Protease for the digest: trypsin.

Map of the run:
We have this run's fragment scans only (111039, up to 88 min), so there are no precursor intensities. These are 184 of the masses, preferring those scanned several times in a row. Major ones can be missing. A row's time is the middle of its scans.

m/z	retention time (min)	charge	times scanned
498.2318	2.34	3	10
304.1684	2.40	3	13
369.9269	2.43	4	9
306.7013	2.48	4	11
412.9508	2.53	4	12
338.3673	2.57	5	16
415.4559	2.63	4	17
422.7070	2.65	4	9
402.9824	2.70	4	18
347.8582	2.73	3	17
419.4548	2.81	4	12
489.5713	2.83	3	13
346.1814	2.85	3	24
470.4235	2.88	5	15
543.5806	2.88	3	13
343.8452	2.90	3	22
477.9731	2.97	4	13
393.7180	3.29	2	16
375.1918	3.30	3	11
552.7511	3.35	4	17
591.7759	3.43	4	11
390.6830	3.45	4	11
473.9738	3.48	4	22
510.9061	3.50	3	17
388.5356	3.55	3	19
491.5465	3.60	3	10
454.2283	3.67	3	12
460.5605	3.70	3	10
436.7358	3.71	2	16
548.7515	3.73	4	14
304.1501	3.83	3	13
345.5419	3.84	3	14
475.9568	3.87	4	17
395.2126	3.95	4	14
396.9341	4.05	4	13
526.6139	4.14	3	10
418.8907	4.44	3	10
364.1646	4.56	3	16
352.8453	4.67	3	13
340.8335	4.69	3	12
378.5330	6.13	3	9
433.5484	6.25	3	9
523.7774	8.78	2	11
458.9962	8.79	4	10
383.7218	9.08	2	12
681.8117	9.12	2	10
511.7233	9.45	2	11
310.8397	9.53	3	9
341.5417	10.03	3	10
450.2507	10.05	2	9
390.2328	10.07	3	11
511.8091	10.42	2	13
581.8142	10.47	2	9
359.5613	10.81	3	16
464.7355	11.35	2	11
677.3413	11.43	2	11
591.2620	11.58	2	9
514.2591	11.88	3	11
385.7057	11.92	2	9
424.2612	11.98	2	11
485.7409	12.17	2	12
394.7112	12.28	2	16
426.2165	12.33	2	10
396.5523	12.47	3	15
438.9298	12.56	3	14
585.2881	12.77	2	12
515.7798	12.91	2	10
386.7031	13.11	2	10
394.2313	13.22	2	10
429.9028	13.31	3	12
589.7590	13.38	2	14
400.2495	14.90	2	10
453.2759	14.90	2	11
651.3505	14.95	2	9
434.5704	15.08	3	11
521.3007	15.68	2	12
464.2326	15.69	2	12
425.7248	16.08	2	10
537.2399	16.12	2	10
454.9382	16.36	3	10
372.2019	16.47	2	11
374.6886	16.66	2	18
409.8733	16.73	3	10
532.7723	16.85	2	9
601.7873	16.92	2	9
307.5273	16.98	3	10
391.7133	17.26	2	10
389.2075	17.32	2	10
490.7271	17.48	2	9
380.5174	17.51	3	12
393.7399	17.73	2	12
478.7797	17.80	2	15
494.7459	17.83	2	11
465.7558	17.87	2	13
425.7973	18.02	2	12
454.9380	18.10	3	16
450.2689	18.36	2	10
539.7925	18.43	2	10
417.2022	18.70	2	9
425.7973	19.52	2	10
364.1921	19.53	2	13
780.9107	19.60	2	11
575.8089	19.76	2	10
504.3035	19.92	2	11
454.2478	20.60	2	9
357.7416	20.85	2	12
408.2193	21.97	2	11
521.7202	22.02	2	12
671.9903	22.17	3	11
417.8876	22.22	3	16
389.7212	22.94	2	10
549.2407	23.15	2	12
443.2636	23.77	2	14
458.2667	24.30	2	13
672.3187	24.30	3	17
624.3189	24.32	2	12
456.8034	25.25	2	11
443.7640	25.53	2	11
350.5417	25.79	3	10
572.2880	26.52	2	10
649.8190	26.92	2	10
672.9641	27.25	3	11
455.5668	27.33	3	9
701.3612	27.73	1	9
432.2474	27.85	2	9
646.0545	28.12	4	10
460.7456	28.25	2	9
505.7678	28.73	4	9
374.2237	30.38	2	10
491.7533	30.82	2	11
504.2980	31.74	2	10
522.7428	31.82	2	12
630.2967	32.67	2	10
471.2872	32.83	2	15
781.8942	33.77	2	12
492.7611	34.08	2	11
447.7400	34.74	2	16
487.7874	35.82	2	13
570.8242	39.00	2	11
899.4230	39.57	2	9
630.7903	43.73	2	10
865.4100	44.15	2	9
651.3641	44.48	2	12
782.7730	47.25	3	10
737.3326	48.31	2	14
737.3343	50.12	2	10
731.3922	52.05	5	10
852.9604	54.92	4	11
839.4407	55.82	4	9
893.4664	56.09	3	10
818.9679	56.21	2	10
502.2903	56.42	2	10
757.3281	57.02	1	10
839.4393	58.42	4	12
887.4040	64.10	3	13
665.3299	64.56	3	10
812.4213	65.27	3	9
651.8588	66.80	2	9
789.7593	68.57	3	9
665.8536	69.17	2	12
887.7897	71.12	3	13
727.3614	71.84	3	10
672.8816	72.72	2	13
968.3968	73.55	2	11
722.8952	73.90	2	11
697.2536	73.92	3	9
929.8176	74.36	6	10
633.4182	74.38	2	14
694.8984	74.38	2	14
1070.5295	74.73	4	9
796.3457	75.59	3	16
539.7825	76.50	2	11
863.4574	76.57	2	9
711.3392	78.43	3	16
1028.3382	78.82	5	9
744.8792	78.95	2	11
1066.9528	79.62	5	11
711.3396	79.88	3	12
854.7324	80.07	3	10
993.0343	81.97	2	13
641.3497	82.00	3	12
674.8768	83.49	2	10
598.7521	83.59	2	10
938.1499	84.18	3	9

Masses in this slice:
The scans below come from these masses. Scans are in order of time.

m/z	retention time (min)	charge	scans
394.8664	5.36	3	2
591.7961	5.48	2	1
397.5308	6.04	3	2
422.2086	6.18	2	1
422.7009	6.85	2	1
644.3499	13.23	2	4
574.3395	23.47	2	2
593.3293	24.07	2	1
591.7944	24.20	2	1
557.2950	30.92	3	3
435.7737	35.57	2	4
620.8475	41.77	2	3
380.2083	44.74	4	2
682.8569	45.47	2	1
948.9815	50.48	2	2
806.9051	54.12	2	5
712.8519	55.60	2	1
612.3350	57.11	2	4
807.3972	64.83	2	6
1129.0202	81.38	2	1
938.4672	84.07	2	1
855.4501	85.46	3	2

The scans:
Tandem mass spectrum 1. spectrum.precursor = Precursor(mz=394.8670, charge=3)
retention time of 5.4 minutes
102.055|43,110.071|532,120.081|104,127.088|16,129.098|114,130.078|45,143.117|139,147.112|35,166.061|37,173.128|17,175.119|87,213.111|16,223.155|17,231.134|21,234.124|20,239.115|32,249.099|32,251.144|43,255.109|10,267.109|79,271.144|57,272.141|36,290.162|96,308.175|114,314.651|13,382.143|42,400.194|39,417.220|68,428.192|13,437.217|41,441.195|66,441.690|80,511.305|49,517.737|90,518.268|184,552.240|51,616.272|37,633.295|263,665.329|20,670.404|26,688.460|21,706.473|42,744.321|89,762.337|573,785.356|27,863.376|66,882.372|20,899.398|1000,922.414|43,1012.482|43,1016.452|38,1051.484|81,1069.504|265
Top candidate: LGIHEDTQNR - near certain, 99%
Interpreted peaks:
102.06	E immonium
110.07	H immonium
143.12	a2
175.12	y1
239.12	int HE-CO
249.10	int HE-H2O
267.11	int HE
400.19	y3-NH3
417.22	y3
437.22	int GIHE
441.20	y7-H2O 2+
441.69	y7-NH3 2+
518.27	y4
616.27	y5-NH3
633.30	y5
665.33	b6
744.32	y6-H2O
762.34	y6
882.37	y7-NH3
899.40	y7
1012.48	y8
1051.48	y9-H2O
1069.50	y9

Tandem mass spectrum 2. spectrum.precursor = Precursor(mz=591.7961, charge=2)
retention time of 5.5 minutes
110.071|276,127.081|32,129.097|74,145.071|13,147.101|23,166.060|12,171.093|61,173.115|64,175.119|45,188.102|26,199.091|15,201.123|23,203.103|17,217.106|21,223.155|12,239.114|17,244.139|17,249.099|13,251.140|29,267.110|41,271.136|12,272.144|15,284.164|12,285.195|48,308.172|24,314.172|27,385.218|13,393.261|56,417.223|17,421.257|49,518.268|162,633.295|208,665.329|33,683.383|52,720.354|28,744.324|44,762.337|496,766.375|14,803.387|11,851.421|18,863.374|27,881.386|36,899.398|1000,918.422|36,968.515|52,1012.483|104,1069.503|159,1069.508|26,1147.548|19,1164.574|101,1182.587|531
Same neutral mass as scan 1, at another charge and at about the same time. Recurring here: scan 1's y1, y3, y4, y5, y6, y7, y8 and y9.
Top candidate: LGIHEDTQNR - near certain, 99%
Interpreted peaks:
110.07	H immonium
175.12	y1
239.11	int HE-CO
249.10	int HE-H2O
267.11	int HE
308.17	int GIH
393.26	a4
417.22	y3
421.26	b4
518.27	y4
633.30	y5
665.33	b6
744.32	y6-H2O
762.34	y6
766.38	b7
881.39	y7-H2O
899.40	y7
1012.48	y8
1069.50	y9
1182.59	parent

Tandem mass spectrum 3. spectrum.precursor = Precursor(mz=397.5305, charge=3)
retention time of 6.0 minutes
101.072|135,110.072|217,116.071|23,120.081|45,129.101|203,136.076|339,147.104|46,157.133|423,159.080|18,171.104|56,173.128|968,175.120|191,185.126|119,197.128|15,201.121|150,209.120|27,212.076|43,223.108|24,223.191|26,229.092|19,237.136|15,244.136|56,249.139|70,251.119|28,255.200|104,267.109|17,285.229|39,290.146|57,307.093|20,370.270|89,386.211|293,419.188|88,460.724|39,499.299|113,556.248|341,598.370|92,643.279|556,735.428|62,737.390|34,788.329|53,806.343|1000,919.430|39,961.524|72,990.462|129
Top candidate: TVAIYSHEDR - near certain, 99%
Interpreted peaks:
110.07	H immonium
136.08	Y immonium
173.13	a2
175.12	y1
201.12	b2
267.11	int HE
290.15	y2
419.19	y3
556.25	y4
643.28	y5
788.33	y6-H2O
806.34	y6
919.43	y7
990.46	y8

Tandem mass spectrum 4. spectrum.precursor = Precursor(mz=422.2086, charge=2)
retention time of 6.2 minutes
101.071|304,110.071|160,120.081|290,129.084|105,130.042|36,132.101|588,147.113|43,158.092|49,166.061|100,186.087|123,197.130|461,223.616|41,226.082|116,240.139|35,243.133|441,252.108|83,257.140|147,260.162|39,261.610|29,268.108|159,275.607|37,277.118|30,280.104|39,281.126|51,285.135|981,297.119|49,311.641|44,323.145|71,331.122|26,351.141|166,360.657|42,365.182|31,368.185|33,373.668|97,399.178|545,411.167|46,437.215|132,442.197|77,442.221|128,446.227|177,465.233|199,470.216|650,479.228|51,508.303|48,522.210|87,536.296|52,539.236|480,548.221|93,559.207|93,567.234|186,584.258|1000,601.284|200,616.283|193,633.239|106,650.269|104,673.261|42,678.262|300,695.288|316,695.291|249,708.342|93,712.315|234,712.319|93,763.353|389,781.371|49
Top candidate: FHNANQL - near certain, 98%
Interpreted peaks:
101.07	Q immonium
110.07	H immonium
120.08	F immonium
132.10	y1
158.09	int NA-CO
186.09	int NA
243.13	y2-NH3
252.11	int HN
257.14	a2
260.16	y2
285.14	b2
323.15	int HNA
399.18	b3
442.22	a4
470.22	b4
567.23	b5-NH3
584.26	b5
695.29	b6-NH3
712.32	b6

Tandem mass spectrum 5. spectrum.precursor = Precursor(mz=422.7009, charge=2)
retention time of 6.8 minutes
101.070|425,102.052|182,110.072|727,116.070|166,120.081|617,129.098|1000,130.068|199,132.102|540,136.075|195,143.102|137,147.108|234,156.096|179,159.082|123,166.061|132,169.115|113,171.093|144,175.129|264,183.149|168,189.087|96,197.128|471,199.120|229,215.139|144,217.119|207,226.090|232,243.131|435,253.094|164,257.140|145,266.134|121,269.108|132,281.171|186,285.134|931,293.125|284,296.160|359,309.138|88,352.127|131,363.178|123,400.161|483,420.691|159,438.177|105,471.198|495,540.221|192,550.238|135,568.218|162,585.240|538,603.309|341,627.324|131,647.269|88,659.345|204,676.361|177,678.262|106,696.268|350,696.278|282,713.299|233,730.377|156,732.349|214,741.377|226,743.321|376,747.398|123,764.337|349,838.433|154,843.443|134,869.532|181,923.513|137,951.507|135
Relative to scan 4, the neutral mass is about 0.98 Da heavier. Shared peaks include scan 4's b2 and y1. Moved by the same mass: scan 4's b3 to 400.16, b4 to 471.20, b5 to 585.24, b6 to 713.30.
Top candidate: FHN[Deamidated]ANQL - very likely, 95%
Interpreted peaks:
101.07	Q immonium
110.07	H immonium
120.08	F immonium
132.10	y1
243.13	y2-NH3
257.14	a2
285.13	b2
293.13	b5 2+
400.16	b3
471.20	b4
568.22	b5-NH3
585.24	b5
696.28	b6-NH3
713.30	b6

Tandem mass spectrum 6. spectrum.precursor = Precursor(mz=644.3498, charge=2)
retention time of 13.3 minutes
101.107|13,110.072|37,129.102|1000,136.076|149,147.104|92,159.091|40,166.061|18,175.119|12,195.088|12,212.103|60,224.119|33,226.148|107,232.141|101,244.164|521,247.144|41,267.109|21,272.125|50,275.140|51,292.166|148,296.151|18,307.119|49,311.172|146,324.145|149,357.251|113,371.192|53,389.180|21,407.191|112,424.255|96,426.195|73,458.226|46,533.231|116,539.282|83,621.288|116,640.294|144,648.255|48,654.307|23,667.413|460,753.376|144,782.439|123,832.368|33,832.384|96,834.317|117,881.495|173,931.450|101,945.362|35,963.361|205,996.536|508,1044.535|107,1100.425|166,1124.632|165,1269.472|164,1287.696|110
Top candidate: YKDVDPNVLPK - near certain, 99%
Interpreted peaks:
101.11	K immonium
129.10	y1-H2O
136.08	Y immonium
212.10	int PN
244.16	y2
275.14	b2-NH3
292.17	b2
311.17	int PNV
357.25	y3
389.18	b3-H2O
407.19	b3
424.26	int PNVL
426.20	int VDPN
458.23	int KDVD
621.29	b5
667.41	y6
782.44	y7
832.38	b7
931.45	b8
996.54	y9
1044.54	b9
1124.63	y10
1287.70	parent

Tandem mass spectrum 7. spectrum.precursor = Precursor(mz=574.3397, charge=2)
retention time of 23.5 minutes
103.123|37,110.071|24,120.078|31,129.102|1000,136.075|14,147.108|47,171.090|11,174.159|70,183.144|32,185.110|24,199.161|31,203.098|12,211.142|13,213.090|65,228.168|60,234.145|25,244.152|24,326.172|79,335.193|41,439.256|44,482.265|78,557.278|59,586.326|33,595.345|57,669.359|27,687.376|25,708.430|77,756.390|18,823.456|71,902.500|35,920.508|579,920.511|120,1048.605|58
Top candidate: VKPDILFTSK - near certain, 99%
Interpreted peaks:
120.08	F immonium
129.10	y1-H2O
211.14	b2-NH3
228.17	b2
234.15	y2
326.17	int PDI
335.19	y3
439.26	int PDIL
482.27	y4
586.33	int PDILF
595.35	y5
687.38	int PDILFT
708.43	y6
823.46	y7
902.50	y8-H2O
920.51	y8
1048.61	y9

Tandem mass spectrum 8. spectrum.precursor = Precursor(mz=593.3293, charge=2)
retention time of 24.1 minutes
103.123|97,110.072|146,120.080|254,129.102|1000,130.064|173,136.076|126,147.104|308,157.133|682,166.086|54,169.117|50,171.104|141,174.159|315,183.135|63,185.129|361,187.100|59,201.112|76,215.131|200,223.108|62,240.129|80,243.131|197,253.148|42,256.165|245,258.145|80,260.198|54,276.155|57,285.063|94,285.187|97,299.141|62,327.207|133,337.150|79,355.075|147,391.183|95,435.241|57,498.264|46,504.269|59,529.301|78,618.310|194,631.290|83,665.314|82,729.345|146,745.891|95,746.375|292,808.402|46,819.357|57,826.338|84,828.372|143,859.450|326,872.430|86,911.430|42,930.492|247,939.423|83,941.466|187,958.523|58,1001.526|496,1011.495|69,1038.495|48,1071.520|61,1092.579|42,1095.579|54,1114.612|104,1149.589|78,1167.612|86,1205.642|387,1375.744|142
Top candidate: AIAALQNIDEK - near certain, 99%
Interpreted peaks:
129.10	y1-H2O
157.13	a2
185.13	b2
256.17	b3
258.15	y2-H2O
276.16	y2
327.21	b4
391.18	y3
504.27	y4
618.31	y5
729.35	y6-NH3
746.38	y6
859.45	y7
930.49	y8
1001.53	y9
1114.61	y10

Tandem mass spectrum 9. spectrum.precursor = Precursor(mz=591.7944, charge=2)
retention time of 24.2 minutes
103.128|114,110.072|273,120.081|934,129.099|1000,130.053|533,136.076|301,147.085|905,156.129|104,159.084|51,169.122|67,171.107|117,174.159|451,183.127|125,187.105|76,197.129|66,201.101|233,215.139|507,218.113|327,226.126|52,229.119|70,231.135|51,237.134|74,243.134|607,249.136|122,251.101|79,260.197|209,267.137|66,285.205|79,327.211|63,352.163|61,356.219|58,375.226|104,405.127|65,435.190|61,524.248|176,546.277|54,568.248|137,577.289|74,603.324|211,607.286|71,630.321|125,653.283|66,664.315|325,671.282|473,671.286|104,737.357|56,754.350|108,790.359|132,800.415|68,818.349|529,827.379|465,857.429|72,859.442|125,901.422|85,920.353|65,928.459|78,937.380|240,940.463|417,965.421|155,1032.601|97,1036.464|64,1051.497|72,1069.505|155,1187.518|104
Top candidate: IEIYSSDDLK - very likely, 90%
Interpreted peaks:
136.08	Y immonium
215.14	a2
243.13	b2
260.20	y2
356.22	b3
375.23	y3
405.13	int SSDD
577.29	y5
664.32	y6
790.36	b7-H2O
827.38	y7
940.46	y8
1051.50	y9-H2O
1069.51	y9

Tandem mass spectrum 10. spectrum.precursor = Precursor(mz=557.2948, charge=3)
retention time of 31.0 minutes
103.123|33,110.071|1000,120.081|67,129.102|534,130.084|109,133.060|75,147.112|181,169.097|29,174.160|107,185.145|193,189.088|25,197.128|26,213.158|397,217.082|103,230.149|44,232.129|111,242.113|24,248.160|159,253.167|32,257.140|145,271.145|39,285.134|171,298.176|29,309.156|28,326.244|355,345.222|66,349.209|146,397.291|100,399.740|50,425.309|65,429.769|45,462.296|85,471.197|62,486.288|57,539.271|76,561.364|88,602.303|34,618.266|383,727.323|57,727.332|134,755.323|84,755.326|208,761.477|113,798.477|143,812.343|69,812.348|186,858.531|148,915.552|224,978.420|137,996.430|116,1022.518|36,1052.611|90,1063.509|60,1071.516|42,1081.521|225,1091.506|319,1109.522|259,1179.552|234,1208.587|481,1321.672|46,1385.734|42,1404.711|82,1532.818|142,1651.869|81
Top candidate: HFEGFHGPSIVITTK - near certain, 99%
Interpreted peaks:
110.07	H immonium
120.08	F immonium
129.10	y1-H2O
130.08	y1-NH3
147.11	y1
213.16	int IV
230.15	y2-H2O
242.11	int GPS
248.16	y2
257.14	a2
285.13	b2
298.18	int PSI
326.24	int IVI
349.21	y3
429.77	y8 2+
462.30	y4
471.20	b4
561.36	y5
618.27	b5
727.33	a6
755.33	b6
761.48	y7
812.35	b7
858.53	y8
915.55	y9
978.42	b9-H2O
996.43	b9
1052.61	y10
1081.52	a10
1091.51	b10-H2O
1109.52	b10
1208.59	b11
1321.67	b12
1385.73	y13
1404.71	b13-H2O
1532.82	y14

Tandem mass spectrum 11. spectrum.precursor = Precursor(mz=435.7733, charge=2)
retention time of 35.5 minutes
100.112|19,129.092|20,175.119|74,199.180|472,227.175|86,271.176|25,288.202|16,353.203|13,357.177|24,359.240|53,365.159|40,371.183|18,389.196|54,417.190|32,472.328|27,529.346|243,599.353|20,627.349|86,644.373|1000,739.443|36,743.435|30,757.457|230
Top candidate: no reliable match

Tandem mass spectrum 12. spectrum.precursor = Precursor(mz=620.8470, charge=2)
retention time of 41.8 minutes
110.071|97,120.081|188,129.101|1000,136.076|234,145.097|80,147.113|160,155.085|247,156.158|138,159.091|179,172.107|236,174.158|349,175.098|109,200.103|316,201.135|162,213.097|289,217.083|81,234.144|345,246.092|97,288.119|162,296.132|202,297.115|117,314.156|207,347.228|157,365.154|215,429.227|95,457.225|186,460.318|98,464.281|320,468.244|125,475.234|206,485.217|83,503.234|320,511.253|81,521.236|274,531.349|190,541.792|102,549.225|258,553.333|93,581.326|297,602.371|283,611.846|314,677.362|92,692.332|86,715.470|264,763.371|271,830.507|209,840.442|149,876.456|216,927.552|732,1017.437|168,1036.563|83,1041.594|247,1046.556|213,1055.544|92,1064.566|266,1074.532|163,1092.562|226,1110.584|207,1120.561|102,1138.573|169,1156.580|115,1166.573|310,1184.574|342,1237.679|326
Top candidate: QANPDLAALISK - near certain, 99%
Interpreted peaks:
129.10	y1-H2O
147.11	y1
172.11	a2
200.10	b2
234.14	y2
296.13	b3-H2O
297.12	b3-NH3
347.23	y3
460.32	y4
464.28	y9 2+
468.24	int PDLAA
531.35	y5
581.33	int PDLAAL
611.85	parent-H2O 2+
692.33	b7-H2O
715.47	y7
763.37	b8-H2O
830.51	y8
876.46	b9-H2O
927.55	y9
1041.59	y10

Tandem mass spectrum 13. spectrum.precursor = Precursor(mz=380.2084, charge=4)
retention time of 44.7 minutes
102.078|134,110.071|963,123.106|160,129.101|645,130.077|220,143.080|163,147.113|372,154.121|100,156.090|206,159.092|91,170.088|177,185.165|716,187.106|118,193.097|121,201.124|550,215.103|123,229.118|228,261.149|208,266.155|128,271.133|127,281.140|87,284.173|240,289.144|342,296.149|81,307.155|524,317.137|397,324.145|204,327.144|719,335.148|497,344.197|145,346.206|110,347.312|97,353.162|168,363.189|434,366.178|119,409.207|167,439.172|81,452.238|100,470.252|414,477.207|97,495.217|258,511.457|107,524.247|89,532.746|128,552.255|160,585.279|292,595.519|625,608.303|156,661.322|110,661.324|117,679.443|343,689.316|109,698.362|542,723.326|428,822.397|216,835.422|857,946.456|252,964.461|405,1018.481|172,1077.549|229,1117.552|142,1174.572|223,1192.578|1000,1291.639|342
Top candidate: ILVDLEHLDWHK - near certain, 99%
Interpreted peaks:
110.07	H immonium
129.10	y1-H2O
147.11	y1
159.09	W immonium
284.17	y2
366.18	int HLD
409.21	y6-H2O 2+
439.17	int DWH
452.24	y3-H2O
470.25	y3
495.22	int DLEH
552.26	int HLDW
585.28	y4
698.36	y5
835.42	y6
946.46	y7-H2O
964.46	y7
1077.55	y8
1174.57	y9-H2O
1192.58	y9
1291.64	y10

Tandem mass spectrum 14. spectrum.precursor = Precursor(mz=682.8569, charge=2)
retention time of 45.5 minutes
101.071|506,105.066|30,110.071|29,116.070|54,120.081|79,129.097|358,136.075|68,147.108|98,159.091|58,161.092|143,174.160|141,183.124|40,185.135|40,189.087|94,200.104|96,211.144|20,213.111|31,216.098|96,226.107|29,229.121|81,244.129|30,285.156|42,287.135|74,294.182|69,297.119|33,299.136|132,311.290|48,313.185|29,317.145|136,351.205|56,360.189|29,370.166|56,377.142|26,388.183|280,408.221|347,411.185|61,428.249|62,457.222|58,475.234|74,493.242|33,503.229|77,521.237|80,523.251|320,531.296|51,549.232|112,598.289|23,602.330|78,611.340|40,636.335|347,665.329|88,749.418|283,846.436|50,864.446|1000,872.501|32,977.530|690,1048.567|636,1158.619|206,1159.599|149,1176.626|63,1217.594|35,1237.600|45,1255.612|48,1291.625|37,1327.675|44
Top candidate: TSQAIDIIDGGFK - near certain, 99%
Interpreted peaks:
101.07	Q immonium
120.08	F immonium
161.09	a2
189.09	b2
200.10	int QA
216.10	int SQ
287.14	int SQA
294.18	y2
299.14	b3-H2O
313.19	int QAI
317.15	b3
351.21	y3
360.19	a4
388.18	b4
408.22	y4
523.25	y5
598.29	b6-H2O
636.34	y6
749.42	y7
846.44	y8-H2O
864.45	y8
977.53	y9
1048.57	y10
1158.62	y11-H2O
1159.60	y11-NH3
1176.63	y11

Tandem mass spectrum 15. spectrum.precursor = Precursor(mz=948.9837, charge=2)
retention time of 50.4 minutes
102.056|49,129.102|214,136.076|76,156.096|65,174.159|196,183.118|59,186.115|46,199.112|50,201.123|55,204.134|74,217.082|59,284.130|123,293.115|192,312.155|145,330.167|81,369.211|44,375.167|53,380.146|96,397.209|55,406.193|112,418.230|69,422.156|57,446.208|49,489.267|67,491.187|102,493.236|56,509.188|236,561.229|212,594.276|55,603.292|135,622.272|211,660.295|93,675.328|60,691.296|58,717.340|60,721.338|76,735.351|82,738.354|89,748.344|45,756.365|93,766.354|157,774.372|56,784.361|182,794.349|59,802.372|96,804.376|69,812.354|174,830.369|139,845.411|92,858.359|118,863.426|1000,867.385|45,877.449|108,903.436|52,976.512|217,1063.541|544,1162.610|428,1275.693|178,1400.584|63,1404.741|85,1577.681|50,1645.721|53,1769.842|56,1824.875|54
Top candidate: ISEYEIVSLPYNADVGK - near certain, 99%
Interpreted peaks:
102.06	E immonium
129.10	y1-H2O
136.08	Y immonium
201.12	b2
204.13	y2
217.08	int SE
293.12	int EY
312.16	b3-H2O
330.17	b3
375.17	int PYN
380.15	int SEY
418.23	y4
422.16	int EYE
489.27	y5
509.19	int SEYE
561.23	int PYNAD
594.28	a5
622.27	b5
660.30	int PYNADV
717.34	b6-H2O
735.35	b6
845.41	y8-H2O
863.43	y8
976.51	y9
1063.54	y10
1162.61	y11
1275.69	y12
1404.74	y13

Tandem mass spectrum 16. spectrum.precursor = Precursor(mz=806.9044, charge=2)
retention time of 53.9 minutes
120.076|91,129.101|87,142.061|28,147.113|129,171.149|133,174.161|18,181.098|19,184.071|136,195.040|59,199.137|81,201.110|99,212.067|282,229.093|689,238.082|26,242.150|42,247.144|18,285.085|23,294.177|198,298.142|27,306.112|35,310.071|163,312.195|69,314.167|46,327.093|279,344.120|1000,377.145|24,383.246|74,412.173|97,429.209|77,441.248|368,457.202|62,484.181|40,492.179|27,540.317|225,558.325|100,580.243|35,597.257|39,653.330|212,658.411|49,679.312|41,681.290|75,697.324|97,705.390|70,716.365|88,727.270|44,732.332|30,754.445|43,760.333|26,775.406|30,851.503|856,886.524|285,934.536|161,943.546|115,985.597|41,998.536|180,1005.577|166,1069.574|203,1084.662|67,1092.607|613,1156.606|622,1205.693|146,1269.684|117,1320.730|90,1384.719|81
Top candidate: NNDISAM[Oxidation]PTLVFFK - near certain, 99%
Interpreted peaks:
129.10	y1-H2O
147.11	y1
212.07	b2-NH3
229.09	b2
247.14	int VF
294.18	y2
306.11	int SAM[Oxidation]
327.09	b3-NH3
344.12	b3
429.21	a4
441.25	y3
457.20	b4
540.32	y4
558.33	int PTLVF
597.26	b6-H2O
754.45	y6
851.50	y7
934.54	y8-CH4SO
998.54	y8
1005.58	y9-CH4SO
1069.57	y9
1092.61	y10-CH4SO
1156.61	y10
1205.69	y11-CH4SO
1269.68	y11
1384.72	y12

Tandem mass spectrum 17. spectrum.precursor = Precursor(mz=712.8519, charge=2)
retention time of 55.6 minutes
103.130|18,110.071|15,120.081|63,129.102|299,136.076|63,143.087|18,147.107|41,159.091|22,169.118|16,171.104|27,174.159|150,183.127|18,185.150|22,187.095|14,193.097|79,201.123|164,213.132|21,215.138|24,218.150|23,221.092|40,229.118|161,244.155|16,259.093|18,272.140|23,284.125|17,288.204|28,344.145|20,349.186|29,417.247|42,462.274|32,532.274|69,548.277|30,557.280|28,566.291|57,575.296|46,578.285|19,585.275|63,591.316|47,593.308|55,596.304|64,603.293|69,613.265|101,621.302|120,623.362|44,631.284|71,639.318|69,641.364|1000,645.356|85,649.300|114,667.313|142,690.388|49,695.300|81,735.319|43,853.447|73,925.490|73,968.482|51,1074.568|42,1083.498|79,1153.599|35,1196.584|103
Top candidate: VELDDYVELMAK - near certain, 99%
Interpreted peaks:
129.10	y1-H2O
136.08	Y immonium
201.12	a2
218.15	y2
229.12	b2
344.15	int LDD
462.27	y4
591.32	y5
690.39	y6
735.32	b6
853.45	y7
968.48	y8
1083.50	y9
1196.58	y10

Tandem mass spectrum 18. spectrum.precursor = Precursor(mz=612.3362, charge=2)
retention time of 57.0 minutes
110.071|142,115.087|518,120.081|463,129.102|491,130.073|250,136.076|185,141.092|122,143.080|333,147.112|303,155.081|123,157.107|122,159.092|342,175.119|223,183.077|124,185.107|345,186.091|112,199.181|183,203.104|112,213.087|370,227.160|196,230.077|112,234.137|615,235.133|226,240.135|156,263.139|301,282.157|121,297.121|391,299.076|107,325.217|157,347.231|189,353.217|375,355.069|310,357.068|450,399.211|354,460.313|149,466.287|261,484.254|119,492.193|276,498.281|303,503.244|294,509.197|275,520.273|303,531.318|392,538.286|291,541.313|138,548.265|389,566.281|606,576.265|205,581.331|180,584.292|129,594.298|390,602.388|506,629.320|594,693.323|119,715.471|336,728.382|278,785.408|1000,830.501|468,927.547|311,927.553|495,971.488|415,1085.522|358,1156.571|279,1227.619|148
Relative to scan 12, the neutral mass is about 17.02 Da lighter. Shared peaks include that scan's y1, y3, y4, y7, y8 and y9. Shifted by that mass: scan 12's b2 to 183.08.
Top candidate: [Gln->pyro-Glu]-QANPDLAALISK - near certain, 99%
Interpreted peaks:
129.10	y1-H2O
147.11	y1
155.08	a2
183.08	b2
297.12	b3
347.23	y3
460.31	y4
509.20	b5
602.39	y6
693.32	b7
715.47	y7
830.50	y8
927.55	y9
Looks chimeric with: AANDSFAANWGVMVSHR, 3+, precursor 611.62. Ions: y1 175.12, y3 399.21, y4 498.28, y5 629.32, y7 785.41, y8 971.49, y10 1156.57

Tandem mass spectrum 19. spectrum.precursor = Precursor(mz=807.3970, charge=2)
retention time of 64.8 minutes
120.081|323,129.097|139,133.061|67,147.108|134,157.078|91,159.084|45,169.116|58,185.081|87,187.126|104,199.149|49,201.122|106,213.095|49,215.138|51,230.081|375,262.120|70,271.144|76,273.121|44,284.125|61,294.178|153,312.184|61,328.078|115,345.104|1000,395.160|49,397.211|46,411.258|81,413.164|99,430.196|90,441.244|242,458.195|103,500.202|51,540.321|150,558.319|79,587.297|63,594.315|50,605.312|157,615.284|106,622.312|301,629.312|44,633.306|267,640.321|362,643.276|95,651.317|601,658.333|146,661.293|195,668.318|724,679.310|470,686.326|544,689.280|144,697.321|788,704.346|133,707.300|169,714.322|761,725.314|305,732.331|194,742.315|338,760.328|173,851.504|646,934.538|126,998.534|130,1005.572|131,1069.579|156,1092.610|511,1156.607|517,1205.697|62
Compared with scan 16, this peptide measures about 0.99 Da heavier. Recurring here: scan 16's y2, y3, y4, y7, y8, y9 and y10. Shifted by that mass: scan 16's b2 to 230.08, b3 to 345.10, b4 to 458.20.
Top candidate: NN[Deamidated]DISAM[Oxidation]PTLVFFK - likely, 65%; alternatively N[Deamidated]NDISAM[Oxidation]PTLVFFK - long shot, 30%
The site of the modification is ambiguous.
Interpreted peaks for the leading candidate:
120.08	F immonium
230.08	b2
294.18	y2
328.08	b3-NH3
345.10	b3
411.26	int PTLV
430.20	a4
441.24	y3
458.20	b4
540.32	y4
851.50	y7
934.54	y8-CH4SO
998.53	y8
1005.57	y9-CH4SO
1069.58	y9
1092.61	y10-CH4SO
1156.61	y10
1205.70	y11-CH4SO

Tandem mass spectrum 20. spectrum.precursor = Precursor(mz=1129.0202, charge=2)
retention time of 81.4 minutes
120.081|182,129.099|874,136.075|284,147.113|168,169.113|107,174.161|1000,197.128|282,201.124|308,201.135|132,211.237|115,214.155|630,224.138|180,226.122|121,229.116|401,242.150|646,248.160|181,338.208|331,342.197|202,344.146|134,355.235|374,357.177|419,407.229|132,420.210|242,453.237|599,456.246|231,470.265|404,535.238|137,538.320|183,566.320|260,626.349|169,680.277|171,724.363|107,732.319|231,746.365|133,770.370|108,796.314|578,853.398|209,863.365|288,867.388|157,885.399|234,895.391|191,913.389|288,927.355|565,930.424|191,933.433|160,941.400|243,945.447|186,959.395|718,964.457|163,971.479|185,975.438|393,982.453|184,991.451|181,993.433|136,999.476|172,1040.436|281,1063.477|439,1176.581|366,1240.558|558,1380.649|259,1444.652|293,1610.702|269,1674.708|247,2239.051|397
Top candidate: QLLDIDDGFLSLMNM[Oxidation]DGDTK - near certain, 98%
Interpreted peaks:
120.08	F immonium
147.11	y1
214.16	a2
224.14	b2-H2O
242.15	b2
248.16	y2
338.21	b3-NH3
344.15	int DID
355.24	b3
420.21	y4
453.24	b4-NH3
470.27	b4
535.24	y5
566.32	b5-NH3
732.32	y7-CH4SO
796.31	y7
853.40	b8-NH3
885.40	y16-H2O 2+
927.36	y8
999.48	b9-H2O
1040.44	y9
1063.48	y10-CH4SO
1240.56	y11
1380.65	y13-CH4SO
1444.65	y13
1610.70	y15-CH4SO
1674.71	y15

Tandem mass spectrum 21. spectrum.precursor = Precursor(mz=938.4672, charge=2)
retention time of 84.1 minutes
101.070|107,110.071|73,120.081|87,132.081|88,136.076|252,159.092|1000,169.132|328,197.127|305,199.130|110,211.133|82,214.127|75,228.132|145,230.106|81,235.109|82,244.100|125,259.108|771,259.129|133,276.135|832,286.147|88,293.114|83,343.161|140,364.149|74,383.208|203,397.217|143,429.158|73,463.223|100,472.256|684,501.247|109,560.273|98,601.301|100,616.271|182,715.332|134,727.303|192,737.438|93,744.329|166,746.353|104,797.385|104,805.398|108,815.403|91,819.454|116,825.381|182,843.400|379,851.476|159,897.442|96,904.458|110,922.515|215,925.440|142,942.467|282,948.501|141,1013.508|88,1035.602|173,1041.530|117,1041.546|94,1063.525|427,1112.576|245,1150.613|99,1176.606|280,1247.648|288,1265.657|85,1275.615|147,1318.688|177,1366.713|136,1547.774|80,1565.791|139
Top candidate: VQDWTNVVVAYEPVWA - near certain, 99%
Interpreted peaks:
101.07	Q immonium
136.08	Y immonium
159.09	W immonium
169.13	int PV-CO
197.13	int PV
228.13	b2
235.11	int AY
276.14	y2
293.11	int YE
343.16	b3
364.15	int AYE
383.21	int PVW
472.26	y4
501.25	int WTNV
601.30	y5
727.30	b6-NH3
744.33	b6
746.35	y6-H2O
815.40	a7
825.38	b7-H2O
843.40	b7
925.44	b8-NH3
942.47	b8
1041.53	b9
1112.58	b10
1247.65	a11
1275.62	b11

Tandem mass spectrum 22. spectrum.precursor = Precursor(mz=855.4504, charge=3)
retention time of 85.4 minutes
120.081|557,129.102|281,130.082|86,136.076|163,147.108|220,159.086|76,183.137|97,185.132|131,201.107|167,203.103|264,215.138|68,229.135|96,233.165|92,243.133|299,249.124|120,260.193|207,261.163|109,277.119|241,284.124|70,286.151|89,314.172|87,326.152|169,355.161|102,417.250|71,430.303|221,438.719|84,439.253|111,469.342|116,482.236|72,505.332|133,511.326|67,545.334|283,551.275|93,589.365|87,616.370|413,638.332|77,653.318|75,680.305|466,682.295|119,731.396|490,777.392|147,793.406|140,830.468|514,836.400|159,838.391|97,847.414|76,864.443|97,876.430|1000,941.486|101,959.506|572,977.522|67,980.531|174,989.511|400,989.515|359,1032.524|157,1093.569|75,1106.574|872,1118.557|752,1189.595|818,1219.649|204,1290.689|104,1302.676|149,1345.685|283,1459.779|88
Top candidate: GVPPMPAGEPVLEAIFEVDAN[Deamidated]GILK - near certain, 99%
Interpreted peaks:
120.08	F immonium
129.10	a2
260.19	y2
284.12	int GEP
314.17	int LEA
326.15	int PPM
355.16	int PAGE
430.30	y4
439.25	int EPVL
482.24	b5
545.33	y5
616.37	y6
731.40	y7
830.47	y8
836.40	b9
941.49	y9-H2O
959.51	y9
1032.52	b11
1106.57	y10
1219.65	y11
1290.69	y12
1345.69	b14

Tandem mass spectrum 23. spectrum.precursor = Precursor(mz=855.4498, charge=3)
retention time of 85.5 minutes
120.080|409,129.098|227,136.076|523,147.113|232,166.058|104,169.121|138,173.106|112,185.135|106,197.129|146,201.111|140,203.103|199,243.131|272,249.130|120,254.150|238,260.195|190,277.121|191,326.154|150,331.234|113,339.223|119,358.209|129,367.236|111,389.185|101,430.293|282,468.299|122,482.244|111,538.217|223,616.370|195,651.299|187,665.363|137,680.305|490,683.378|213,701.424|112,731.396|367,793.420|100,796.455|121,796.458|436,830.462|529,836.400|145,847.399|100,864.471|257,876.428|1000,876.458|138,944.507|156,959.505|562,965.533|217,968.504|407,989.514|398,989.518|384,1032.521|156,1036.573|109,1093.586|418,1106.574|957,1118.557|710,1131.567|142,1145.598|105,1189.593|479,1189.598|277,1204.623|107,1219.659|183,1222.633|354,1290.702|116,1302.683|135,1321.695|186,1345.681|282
The same precursor as scan 22 and at about the same time. Shared peaks include that scan's y2, y6, y7, y8, y9, y10, y11 and y12.
Top candidate: GVPPMPAGEPVLEAIFEVDAN[Deamidated]GILK - very likely, 90%
Interpreted peaks:
120.08	F immonium
147.11	y1
254.15	b3
260.20	y2
326.15	int PPM
482.24	b5
616.37	y6
731.40	y7
830.46	y8
836.40	b9
959.51	y9
1032.52	b11
1106.57	y10
1145.60	b12
1204.62	y23 2+
1219.66	y11
1290.70	y12
1345.68	b14

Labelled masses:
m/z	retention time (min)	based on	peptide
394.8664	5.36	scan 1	LGIHEDTQNR
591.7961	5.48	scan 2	LGIHEDTQNR
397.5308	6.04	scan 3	TVAIYSHEDR
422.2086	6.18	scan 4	FHNANQL
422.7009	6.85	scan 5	FHN[Deamidated]ANQL
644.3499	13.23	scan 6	YKDVDPNVLPK
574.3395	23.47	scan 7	VKPDILFTSK
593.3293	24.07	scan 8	AIAALQNIDEK
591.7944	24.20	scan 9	IEIYSSDDLK
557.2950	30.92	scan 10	HFEGFHGPSIVITTK
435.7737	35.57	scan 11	unlabelled
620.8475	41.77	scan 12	QANPDLAALISK
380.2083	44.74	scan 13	ILVDLEHLDWHK
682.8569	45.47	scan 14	TSQAIDIIDGGFK
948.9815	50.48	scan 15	ISEYEIVSLPYNADVGK
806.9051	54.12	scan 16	NNDISAM[Oxidation]PTLVFFK
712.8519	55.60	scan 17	VELDDYVELMAK
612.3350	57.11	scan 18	[Gln->pyro-Glu]-QANPDLAALISK
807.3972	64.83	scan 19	NN[Deamidated]DISAM[Oxidation]PTLVFFK (site uncertain)
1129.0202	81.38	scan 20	QLLDIDDGFLSLMNM[Oxidation]DGDTK
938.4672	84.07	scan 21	VQDWTNVVVAYEPVWA
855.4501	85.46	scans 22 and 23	GVPPMPAGEPVLEAIFEVDAN[Deamidated]GILK